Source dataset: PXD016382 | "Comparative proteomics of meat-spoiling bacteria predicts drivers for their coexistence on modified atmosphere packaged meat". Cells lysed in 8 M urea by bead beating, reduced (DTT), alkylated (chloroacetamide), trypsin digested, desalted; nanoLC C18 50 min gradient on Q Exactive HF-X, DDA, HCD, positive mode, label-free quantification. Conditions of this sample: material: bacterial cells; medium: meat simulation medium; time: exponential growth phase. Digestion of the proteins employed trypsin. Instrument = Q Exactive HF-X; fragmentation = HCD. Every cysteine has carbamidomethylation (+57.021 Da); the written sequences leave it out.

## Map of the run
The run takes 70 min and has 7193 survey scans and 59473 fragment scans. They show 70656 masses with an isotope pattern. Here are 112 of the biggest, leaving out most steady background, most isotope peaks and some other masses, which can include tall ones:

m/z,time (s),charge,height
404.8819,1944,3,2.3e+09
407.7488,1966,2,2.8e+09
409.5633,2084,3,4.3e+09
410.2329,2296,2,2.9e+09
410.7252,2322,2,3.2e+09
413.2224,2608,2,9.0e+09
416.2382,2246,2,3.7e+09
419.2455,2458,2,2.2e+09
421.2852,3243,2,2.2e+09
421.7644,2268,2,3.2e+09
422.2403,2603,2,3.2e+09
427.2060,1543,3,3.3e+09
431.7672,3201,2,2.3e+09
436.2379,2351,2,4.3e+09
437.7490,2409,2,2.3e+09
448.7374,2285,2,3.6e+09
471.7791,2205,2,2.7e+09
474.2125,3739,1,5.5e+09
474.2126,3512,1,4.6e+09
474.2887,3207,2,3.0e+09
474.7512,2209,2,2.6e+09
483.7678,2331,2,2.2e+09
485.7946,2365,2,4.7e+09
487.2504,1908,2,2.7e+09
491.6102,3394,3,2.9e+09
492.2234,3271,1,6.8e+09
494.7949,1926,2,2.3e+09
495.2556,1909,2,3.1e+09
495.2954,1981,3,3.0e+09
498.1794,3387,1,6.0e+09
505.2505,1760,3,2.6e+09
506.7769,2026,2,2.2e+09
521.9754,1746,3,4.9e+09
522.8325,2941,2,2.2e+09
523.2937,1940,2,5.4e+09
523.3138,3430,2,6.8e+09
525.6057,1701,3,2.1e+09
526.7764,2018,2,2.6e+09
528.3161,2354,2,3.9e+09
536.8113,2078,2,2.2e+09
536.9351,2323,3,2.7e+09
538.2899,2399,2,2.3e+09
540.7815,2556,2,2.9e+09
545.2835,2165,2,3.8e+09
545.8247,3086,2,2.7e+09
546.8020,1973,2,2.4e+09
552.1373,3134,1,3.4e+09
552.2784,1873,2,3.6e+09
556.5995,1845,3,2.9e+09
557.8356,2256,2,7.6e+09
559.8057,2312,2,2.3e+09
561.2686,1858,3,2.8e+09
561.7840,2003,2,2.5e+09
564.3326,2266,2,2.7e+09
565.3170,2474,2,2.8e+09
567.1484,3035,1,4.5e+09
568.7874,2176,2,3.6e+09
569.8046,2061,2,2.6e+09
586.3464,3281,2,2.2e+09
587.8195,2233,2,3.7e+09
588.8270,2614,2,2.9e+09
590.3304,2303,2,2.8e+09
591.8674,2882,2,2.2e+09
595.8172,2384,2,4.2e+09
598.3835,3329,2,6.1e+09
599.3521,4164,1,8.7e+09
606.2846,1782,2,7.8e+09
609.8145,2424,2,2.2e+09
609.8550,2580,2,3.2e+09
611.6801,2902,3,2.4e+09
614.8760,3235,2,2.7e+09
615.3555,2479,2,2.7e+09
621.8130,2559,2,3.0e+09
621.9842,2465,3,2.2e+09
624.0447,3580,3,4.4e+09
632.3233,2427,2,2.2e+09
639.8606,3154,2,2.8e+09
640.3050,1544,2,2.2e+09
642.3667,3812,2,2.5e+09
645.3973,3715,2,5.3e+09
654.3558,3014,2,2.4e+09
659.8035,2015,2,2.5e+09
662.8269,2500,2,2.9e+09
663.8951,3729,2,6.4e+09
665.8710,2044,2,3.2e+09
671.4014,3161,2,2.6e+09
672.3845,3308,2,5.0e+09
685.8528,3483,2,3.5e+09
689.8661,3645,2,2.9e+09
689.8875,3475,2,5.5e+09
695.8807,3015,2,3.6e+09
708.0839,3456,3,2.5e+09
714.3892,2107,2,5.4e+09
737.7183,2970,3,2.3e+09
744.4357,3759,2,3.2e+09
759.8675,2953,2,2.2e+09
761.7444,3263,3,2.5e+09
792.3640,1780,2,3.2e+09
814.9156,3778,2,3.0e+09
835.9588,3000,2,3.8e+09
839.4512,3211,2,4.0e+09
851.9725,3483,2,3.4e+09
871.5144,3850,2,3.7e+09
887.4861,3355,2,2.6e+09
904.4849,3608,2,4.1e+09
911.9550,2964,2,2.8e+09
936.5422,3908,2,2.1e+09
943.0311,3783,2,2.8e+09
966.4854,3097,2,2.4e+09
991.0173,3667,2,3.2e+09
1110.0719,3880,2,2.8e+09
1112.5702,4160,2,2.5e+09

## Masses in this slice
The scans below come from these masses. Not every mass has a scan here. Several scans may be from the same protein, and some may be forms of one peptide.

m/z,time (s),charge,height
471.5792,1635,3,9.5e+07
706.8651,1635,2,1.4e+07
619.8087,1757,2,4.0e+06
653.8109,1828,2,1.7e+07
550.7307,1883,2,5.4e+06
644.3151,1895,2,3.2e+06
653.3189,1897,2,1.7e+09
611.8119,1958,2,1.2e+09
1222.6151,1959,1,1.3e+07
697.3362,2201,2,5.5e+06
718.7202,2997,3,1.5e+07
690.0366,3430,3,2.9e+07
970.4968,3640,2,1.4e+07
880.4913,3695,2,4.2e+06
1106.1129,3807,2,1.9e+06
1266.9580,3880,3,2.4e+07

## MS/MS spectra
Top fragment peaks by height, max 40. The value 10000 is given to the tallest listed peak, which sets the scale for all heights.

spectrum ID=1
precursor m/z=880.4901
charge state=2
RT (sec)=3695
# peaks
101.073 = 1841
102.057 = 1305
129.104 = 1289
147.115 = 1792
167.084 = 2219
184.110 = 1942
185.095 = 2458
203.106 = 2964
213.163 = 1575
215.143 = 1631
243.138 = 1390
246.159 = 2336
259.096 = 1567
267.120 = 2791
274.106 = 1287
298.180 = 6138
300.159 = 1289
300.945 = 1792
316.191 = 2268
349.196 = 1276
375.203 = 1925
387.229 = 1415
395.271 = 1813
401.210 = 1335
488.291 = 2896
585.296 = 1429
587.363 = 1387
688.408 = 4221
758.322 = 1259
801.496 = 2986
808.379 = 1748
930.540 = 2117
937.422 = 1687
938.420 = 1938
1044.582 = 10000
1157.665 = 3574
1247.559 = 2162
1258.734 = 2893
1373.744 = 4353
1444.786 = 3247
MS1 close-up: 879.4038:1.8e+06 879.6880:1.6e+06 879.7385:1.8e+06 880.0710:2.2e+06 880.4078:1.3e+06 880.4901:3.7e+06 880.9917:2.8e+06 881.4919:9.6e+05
Peak labels: 246.159: y2, 375.203: y3, 488.291: y4, 587.363: y5, 688.408: y6, 801.496: y7, 930.540: y8, 1044.582: y9, 1157.665: y10, 1373.744: y12, 1444.786: y13, 203.106: b2, 316.191: b3, 387.229: b4, 185.095: b2-H2O, 298.180: b3-H2O, 585.296: b6-H2O, 213.163: internal-VL, 215.143: internal-TL, 243.138: internal-EI, 300.159: internal-LAD, 401.210: internal-TLAD, 102.057: imm. E
Top candidate: TTLADTINEITVLEAR (0.99)
From: Rrf2 family transcriptional regulator (MX635_01615, A0AAW8R994)

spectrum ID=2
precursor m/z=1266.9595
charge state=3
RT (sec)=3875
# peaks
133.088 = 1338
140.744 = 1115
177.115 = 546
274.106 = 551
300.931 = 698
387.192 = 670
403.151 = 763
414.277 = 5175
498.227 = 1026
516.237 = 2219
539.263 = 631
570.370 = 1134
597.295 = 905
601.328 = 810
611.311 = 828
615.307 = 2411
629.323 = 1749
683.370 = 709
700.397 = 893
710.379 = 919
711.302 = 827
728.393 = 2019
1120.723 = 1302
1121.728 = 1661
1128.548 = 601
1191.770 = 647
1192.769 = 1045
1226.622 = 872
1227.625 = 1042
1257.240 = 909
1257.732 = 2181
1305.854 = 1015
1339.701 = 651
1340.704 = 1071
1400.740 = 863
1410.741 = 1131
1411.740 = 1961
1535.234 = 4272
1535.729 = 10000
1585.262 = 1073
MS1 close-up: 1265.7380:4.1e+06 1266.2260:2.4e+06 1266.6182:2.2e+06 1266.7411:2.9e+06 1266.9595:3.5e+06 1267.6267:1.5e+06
Peak labels: nothing assigned
Top candidate: no confident match

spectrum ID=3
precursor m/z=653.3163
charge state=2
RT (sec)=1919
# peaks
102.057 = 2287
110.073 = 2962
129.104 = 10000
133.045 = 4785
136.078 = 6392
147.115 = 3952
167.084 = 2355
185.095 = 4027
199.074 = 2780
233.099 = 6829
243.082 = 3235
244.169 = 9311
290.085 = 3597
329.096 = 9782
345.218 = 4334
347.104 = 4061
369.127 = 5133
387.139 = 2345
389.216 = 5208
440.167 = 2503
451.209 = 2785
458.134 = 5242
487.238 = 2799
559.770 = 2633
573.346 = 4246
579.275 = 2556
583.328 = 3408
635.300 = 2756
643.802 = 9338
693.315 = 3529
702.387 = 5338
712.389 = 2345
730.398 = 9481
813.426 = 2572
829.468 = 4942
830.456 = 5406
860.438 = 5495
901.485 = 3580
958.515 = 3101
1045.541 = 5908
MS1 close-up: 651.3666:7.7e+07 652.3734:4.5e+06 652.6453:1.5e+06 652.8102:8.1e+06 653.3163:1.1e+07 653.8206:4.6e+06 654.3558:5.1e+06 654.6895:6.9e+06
Peak labels: 147.115: y1, 389.216: y3, 573.346: y5, 702.387: y6, 901.485: y8, 1045.541: y10, 129.104: y1-H2O, 813.426: y7-NH3, 243.082: b2-H2O, 387.139: b4-H2O, 102.057: a1, 233.099: a2
Top candidate: EMGSAQEALNQK (0.99)
From: Nucleoid-associated protein CKN69_07405 (CKN69_07405, A0A2R7ZQV8)

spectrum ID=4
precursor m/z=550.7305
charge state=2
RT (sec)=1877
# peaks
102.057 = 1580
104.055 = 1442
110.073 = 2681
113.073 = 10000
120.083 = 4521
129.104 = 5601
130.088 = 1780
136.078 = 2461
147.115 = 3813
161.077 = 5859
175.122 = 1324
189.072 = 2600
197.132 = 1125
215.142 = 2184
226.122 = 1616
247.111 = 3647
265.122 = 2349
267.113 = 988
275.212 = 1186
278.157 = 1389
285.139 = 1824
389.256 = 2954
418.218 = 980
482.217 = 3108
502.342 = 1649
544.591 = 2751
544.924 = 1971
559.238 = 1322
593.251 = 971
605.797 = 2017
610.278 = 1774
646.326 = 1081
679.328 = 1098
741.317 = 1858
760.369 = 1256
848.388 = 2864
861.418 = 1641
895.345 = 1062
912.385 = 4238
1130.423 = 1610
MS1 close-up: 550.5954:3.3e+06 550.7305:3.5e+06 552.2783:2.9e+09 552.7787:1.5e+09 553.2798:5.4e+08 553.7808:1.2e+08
Peak labels: 147.115: y1, 278.157: y2, 482.217: y4, 610.278: y5, 741.317: y6, 912.385: y8, 189.072: b2, 129.104: y1-H2O, 130.088: y1-NH3, 418.218: y4-CH4SO, 593.251: y5-NH3, 848.388: y8-CH4SO, 161.077: a2, 104.055: imm. M
Top candidate: GMGNMQGM[Oxidation]MK (0.90); else GMGNMQGMM[Oxidation]K (0.05)
Localization is not certain.
From: Nucleoid-associated protein CKN69_07405 (CKN69_07405, A0A2R7ZQV8)

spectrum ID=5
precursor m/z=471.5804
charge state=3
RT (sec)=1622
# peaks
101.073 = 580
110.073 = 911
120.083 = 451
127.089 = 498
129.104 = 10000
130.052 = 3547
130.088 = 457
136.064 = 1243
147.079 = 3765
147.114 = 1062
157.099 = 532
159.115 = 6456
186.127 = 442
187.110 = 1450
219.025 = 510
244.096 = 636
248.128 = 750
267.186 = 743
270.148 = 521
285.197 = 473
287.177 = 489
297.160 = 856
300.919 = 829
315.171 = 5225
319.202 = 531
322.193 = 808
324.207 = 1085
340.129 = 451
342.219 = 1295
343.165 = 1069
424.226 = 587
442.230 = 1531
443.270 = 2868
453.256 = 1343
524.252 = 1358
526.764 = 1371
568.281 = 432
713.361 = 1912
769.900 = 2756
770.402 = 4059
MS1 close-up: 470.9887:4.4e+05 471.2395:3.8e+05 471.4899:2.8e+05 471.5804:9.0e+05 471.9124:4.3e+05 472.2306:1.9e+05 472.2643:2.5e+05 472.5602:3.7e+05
Peak labels: 147.079: y1, 248.128: y2, 322.193: b3, 524.252: b5, 526.764: b10^2, 130.052: y1-NH3, 101.073: imm. Q, 110.073: imm. H
Top candidate: LAHSDPTKSDITQ (0.90)
From: Phosphatidylglycerophosphatase A (CKN69_05310, A0A5F0MU74)

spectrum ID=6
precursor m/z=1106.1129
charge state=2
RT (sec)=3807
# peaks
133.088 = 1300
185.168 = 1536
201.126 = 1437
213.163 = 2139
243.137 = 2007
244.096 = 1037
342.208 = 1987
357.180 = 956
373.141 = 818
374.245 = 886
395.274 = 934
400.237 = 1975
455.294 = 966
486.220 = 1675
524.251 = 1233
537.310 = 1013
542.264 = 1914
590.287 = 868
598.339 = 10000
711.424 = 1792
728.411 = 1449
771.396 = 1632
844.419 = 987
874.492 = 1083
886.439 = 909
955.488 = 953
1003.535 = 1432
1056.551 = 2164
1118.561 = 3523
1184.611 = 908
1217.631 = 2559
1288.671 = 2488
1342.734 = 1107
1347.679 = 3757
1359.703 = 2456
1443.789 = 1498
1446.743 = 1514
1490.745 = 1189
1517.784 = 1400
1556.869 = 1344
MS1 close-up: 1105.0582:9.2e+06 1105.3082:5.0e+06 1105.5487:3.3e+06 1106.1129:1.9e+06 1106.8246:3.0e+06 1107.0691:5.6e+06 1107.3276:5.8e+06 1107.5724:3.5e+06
Peak labels: 590.287: y5, 1342.734: y12, 1443.789: y13, 1556.869: y14, 357.180: b3, 542.264: b5, 524.251: b5-H2O, 201.126: a2
Top candidate: EVQNAIITGIQLDILAEENK (0.90)
From: Phosphatidylglycerophosphatase A (CKN69_05310, A0A5F0MU74)

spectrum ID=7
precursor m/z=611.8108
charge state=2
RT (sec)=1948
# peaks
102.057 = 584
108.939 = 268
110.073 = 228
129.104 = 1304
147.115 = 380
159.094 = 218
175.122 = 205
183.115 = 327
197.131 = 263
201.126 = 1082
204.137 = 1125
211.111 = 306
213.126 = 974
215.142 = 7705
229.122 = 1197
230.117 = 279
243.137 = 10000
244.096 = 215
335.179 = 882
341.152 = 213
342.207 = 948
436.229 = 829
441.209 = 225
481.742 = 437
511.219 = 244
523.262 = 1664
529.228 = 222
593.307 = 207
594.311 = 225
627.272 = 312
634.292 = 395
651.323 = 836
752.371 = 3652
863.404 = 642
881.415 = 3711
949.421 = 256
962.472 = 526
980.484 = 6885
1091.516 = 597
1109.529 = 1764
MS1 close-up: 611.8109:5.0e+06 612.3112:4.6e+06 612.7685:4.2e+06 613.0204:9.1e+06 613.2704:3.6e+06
Peak labels: 147.115: y1, 204.137: y2, 335.179: y3, 436.229: y4, 523.262: y5, 651.323: y6, 752.371: y7, 881.415: y8, 441.209: y8^2, 980.484: y9, 1109.529: y10, 243.137: b2, 342.207: b3, 129.104: y1-H2O, 634.292: y6-NH3, 863.404: y8-H2O, 962.472: y9-H2O, 481.742: y9-H2O^2, 1091.516: y10-H2O, 215.142: a2, 201.126: internal-EV-CO, 211.111: internal-EV-H2O, 229.122: internal-EV, 230.117: internal-TQ, 102.057: imm. E
Top candidate: IEVETQSTMGK (0.99)
From: Nucleoid-associated protein CKN69_07405 (CKN69_07405, A0A2R7ZQV8)

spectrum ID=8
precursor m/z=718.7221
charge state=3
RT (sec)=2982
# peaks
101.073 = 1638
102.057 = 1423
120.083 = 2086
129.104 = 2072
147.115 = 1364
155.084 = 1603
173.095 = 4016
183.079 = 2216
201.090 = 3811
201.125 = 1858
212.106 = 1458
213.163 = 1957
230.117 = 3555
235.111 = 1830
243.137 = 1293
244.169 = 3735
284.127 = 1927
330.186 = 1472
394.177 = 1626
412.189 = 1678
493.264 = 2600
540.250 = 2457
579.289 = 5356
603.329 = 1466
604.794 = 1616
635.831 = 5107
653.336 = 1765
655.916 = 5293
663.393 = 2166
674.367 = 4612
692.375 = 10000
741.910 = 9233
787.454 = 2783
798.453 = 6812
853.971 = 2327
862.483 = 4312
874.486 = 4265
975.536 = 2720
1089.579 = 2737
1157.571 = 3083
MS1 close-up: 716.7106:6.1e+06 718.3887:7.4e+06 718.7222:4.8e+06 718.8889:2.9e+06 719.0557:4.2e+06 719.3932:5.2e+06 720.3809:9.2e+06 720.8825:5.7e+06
Peak labels: 147.115: y1, 244.169: y2, 493.264: y9^2, 1157.571: y11, 579.289: y11^2, 635.831: y12^2, 692.375: y13^2, 741.910: y14^2, 798.453: y15^2, 862.483: y16^2, 201.090: b2, 129.104: y1-H2O, 853.971: y16-NH3^2, 183.079: b2-H2O, 284.127: b3-H2O, 412.189: b4-H2O, 540.250: b5-H2O, 653.336: b6-H2O, 102.057: a1, 173.095: a2, 212.106: internal-NP, 213.163: internal-LV, 230.117: internal-TQ, 101.073: imm. Q
Top candidate: EATQQLVLIGDLGDRGENPK with an M+1 precursor (0.99)
From: Serine/threonine protein phosphatase (CKN69_05945, A0A7Z8D003)

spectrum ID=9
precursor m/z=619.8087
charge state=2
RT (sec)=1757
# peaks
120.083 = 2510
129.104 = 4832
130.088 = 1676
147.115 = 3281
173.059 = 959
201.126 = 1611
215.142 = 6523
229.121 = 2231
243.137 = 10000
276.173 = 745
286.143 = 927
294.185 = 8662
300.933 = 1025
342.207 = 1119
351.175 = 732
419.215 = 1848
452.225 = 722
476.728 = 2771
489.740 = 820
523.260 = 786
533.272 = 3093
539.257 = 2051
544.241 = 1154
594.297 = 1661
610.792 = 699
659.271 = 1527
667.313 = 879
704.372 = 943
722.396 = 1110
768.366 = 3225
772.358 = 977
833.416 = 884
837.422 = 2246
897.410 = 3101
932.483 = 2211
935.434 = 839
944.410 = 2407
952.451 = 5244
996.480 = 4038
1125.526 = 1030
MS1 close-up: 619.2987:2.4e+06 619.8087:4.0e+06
Against scan 7, this peptide measures about 16.00 Da heavier. The peaks in common include scan 7's b2, b3 and y1. Shifted by that mass: scan 7's y3 to 351.175, y4 to 452.225, y5 to 539.257, y6 to 667.313, y7 to 768.366.
Peak labels: 147.115: y1, 351.175: y3, 452.225: y4, 539.257: y5, 667.313: y6, 768.366: y7, 897.410: y8, 996.480: y9, 1125.526: y10, 243.137: b2, 342.207: b3, 129.104: y1-H2O, 130.088: y1-NH3, 704.372: y7-CH4SO, 833.416: y8-CH4SO, 932.483: y9-CH4SO, 489.740: y9-H2O^2, 215.142: a2, 201.126: internal-EV-CO, 229.121: internal-EV
Top candidate: IEVETQSTM[Oxidation]GK (0.99)
From: Nucleoid-associated protein CKN69_07405 (CKN69_07405, A0A2R7ZQV8)
Likely co-fragmented peptide: GDINDKANDFK/2 at m/z 618.81, with 173.059: b2, 286.143: b3, 294.185: y2, 523.260: y4, 594.297: y5, 722.396: y6, 837.422: y7

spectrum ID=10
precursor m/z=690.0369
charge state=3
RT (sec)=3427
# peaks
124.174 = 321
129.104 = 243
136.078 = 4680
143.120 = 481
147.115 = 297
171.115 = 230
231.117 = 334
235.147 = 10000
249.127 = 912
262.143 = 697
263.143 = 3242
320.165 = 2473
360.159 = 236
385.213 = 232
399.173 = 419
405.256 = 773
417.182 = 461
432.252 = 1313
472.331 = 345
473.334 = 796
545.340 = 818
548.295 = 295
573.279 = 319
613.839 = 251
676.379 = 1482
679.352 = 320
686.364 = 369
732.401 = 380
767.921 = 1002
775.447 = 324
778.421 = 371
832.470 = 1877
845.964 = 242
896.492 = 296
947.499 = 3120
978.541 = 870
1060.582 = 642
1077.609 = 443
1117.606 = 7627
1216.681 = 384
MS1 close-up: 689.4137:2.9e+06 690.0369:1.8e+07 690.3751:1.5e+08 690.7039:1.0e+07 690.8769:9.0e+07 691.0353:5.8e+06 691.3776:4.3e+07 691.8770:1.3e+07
Peak labels: 147.115: y1, 679.352: y6, 778.421: y7, 978.541: y9, 1077.609: y10, 732.401: y14^2, 767.921: y15^2, 845.964: y17^2, 896.492: y18^2, 129.104: y1-H2O, 1060.582: y10-NH3, 360.159: b3-H2O, 417.182: b4-H2O, 249.127: a2
Top candidate: EFTGVASGELVSIVMTGDKK (0.90)
From: Nucleoid-associated protein CKN69_07405 (CKN69_07405, A0A2R7ZQV8)
Likely co-fragmented peptide: YVGLDGVMLGIDK/2 at m/z 690.37, with 262.143: y2, 263.143: b2, 320.165: b3, 432.252: y4, 545.340: y5, 676.379: y6, 775.447: y7, 832.470: y8, 947.499: y9, 1117.606: y11, 1216.681: y12

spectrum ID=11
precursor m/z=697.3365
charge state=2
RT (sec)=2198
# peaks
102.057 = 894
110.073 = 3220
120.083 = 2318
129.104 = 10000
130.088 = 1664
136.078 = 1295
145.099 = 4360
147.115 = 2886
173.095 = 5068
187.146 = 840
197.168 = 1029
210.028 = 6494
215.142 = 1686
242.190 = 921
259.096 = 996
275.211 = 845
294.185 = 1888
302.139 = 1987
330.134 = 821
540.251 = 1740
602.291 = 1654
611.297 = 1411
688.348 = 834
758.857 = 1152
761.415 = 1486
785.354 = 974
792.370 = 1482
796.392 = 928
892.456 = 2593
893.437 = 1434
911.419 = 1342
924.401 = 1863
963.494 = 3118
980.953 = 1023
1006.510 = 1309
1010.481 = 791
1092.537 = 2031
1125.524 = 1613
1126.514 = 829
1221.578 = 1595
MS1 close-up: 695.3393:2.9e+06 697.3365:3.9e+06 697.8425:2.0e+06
Peak labels: 147.115: y1, 275.211: y2, 761.415: y6, 892.456: y7, 963.494: y8, 1092.537: y9, 1221.578: y10, 611.297: y10^2, 173.095: b2, 302.139: b3, 129.104: y1-H2O, 130.088: y1-NH3, 602.291: y10-H2O^2, 145.099: a2, 330.134: internal-AEE, 102.057: imm. E
Top candidate: TAEEAMEDELKK (0.99)
From: Rrf2 family transcriptional regulator (MX635_01615, A0AAW8R994)

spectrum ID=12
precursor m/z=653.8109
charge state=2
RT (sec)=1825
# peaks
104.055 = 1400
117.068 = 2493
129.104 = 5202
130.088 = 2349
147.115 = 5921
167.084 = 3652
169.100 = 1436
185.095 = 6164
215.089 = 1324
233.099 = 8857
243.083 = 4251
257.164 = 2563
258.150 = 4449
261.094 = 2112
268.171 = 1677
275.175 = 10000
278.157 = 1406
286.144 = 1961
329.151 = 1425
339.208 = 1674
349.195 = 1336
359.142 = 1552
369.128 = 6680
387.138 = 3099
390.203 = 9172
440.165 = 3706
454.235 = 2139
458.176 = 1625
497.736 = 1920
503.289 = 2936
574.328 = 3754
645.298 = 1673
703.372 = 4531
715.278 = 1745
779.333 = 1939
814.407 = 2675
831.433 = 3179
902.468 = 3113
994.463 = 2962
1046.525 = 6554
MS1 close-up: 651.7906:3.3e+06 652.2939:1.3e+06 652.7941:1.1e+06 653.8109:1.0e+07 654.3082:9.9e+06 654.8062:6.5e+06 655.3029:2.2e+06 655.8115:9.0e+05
Compared with scan 3, this peptide measures about 0.99 Da heavier. Recurring here: that scan's y1. Moved by the same mass: scan 3's y3 to 390.203, y5 to 574.328, y6 to 703.372, y8 to 902.468, y10 to 1046.525.
Peak labels: 147.115: y1, 275.175: y2, 390.203: y3, 503.289: y4, 574.328: y5, 703.372: y6, 831.433: y7, 902.468: y8, 1046.525: y10, 261.094: b2, 129.104: y1-H2O, 130.088: y1-NH3, 257.164: y2-H2O, 258.150: y2-NH3, 814.407: y7-NH3, 243.083: b2-H2O, 387.138: b4-H2O, 458.176: b5-H2O, 715.278: b7-H2O, 233.099: a2, 645.298: prec-NH3^2, 329.151: internal-AQE, 104.055: imm. M
Top candidate: EMGSAQEALN[Deamidated]QK (0.99)
From: Nucleoid-associated protein CKN69_07405 (CKN69_07405, A0A2R7ZQV8)

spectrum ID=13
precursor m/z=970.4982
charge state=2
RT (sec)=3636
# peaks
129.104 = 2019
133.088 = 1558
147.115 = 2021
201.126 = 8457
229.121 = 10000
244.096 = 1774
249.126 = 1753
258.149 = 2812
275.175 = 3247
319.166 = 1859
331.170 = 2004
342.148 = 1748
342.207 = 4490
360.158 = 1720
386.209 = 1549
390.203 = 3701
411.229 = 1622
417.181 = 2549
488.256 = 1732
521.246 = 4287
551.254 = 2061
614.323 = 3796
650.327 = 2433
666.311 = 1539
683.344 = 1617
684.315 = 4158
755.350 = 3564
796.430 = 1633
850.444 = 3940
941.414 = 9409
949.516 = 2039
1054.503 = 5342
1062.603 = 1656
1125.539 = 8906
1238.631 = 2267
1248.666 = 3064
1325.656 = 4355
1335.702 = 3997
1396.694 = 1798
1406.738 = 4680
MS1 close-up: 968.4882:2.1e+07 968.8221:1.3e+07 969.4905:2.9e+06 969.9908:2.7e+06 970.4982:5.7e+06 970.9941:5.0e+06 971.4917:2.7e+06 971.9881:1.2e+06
Against scan 10, the neutral mass is about 128.11 Da lighter. Shared peaks include that scan's y1. Shifted by that mass: scan 10's y6 to 551.254 (y5 here), y7 to 650.327 (y6 here), y9 to 850.444 (y8 here), y10 to 949.516 (y9 here).
Peak labels: 147.115: y1, 319.166: y3, 551.254: y5, 650.327: y6, 850.444: y8, 949.516: y9, 1062.603: y10, 1248.666: y12, 1335.702: y13, 1406.738: y14, 129.104: y1-H2O, 360.158: b3-H2O, 417.181: b4-H2O, 249.126: a2, 258.149: internal-TGV
Top candidate: EFTGVASGELVSIVMTGDK (0.99)
From: Nucleoid-associated protein CKN69_07405 (CKN69_07405, A0A2R7ZQV8)
Likely co-fragmented peptide: DILSNASIALGEAYMDQK/2 at m/z 969.98, with 229.121: b2, 275.175: y2, 342.207: b3, 390.203: y3, 521.246: y4, 614.323: b6, 684.315: y5, 755.350: y6, 941.414: y8, 1054.503: y9, 1125.539: y10, 1238.631: y11, 1325.656: y12, 1396.694: y13

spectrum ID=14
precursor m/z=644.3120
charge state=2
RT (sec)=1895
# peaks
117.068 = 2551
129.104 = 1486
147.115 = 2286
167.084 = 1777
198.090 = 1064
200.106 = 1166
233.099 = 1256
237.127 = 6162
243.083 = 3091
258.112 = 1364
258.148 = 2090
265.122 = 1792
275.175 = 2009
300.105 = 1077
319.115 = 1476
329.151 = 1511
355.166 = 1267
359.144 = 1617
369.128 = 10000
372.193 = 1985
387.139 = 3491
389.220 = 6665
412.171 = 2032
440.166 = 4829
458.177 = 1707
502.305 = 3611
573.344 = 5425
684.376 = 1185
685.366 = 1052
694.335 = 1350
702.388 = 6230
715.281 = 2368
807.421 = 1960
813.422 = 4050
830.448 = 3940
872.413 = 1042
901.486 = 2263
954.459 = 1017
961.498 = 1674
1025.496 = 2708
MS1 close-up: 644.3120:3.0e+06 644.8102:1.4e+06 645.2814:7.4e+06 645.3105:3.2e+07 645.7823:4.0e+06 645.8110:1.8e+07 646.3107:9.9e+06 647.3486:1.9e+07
Relative to scan 3, this peptide measures about 18.01 Da lighter. Recurring here: scan 3's y1, y3, y5, y6 and y8.
Peak labels: 147.115: y1, 275.175: y2, 389.220: y3, 502.305: y4, 573.344: y5, 702.388: y6, 830.448: y7, 901.486: y8, 243.083: b2, 300.105: b3, 387.139: b4, 458.177: b5, 715.281: b7, 129.104: y1-H2O, 258.148: y2-NH3, 372.193: y3-NH3, 684.376: y6-H2O, 685.366: y6-NH3, 813.422: y7-NH3, 369.128: b4-H2O, 440.166: b5-H2O, 359.144: a4, 200.106: internal-AQ, 258.112: internal-QE, 329.151: internal-AQE
Top candidate: [Glu->pyro-Glu]-EMGSAQEALNQK (0.75)
From: Nucleoid-associated protein CKN69_07405 (CKN69_07405, A0A2R7ZQV8), if the peptide is right

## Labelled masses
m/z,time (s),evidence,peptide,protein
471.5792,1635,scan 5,LAHSDPTKSDITQ,Phosphatidylglycerophosphatase A (A0A5F0MU74)
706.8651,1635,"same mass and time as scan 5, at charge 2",LAHSDPTKSDITQ,Phosphatidylglycerophosphatase A (A0A5F0MU74)
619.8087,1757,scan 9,IEVETQSTM[Oxidation]GK,Nucleoid-associated protein CKN69_07405 (A0A2R7ZQV8)
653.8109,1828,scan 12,EMGSAQEALN[Deamidated]QK,Nucleoid-associated protein CKN69_07405 (A0A2R7ZQV8)
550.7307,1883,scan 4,GMGNMQGM[Oxidation]MK (site uncertain),Nucleoid-associated protein CKN69_07405 (A0A2R7ZQV8)
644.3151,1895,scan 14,[Glu->pyro-Glu]-EMGSAQEALNQK (uncertain),"Nucleoid-associated protein CKN69_07405 (A0A2R7ZQV8), if the peptide is right"
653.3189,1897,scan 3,EMGSAQEALNQK,Nucleoid-associated protein CKN69_07405 (A0A2R7ZQV8)
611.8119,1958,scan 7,IEVETQSTMGK,Nucleoid-associated protein CKN69_07405 (A0A2R7ZQV8)
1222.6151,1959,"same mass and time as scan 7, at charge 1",IEVETQSTMGK,Nucleoid-associated protein CKN69_07405 (A0A2R7ZQV8)
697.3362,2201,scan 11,TAEEAMEDELKK,Rrf2 family transcriptional regulator (A0AAW8R994)
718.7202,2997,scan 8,EATQQLVLIGDLGDRGENPK with an M+1 precursor,Serine/threonine protein phosphatase (A0A7Z8D003)
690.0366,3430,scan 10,EFTGVASGELVSIVMTGDKK,Nucleoid-associated protein CKN69_07405 (A0A2R7ZQV8)
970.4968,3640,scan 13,EFTGVASGELVSIVMTGDK,Nucleoid-associated protein CKN69_07405 (A0A2R7ZQV8)
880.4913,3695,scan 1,TTLADTINEITVLEAR,Rrf2 family transcriptional regulator (A0AAW8R994)
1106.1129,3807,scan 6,EVQNAIITGIQLDILAEENK,Phosphatidylglycerophosphatase A (A0A5F0MU74)
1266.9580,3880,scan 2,unknown,-

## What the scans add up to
- Scans 1 and 11: 2 peptides of Rrf2 family transcriptional regulator (MX635_01615, A0AAW8R994). These scans cover residues 115-142 of its 146 residues.
- Scans 3, 4, 7, 9, 10, 12 and 13: 5 peptides of Nucleoid-associated protein CKN69_07405 (CKN69_07405, A0A2R7ZQV8). These scans cover residues 3-12, 20-51 and 85-95 of its 103 residues. Scan 14 may belong here too.
- Scans 5 and 6: 2 peptides of Phosphatidylglycerophosphatase A (CKN69_05310, A0A5F0MU74). These scans cover residues 60-79 and 158-170 of its 170 residues.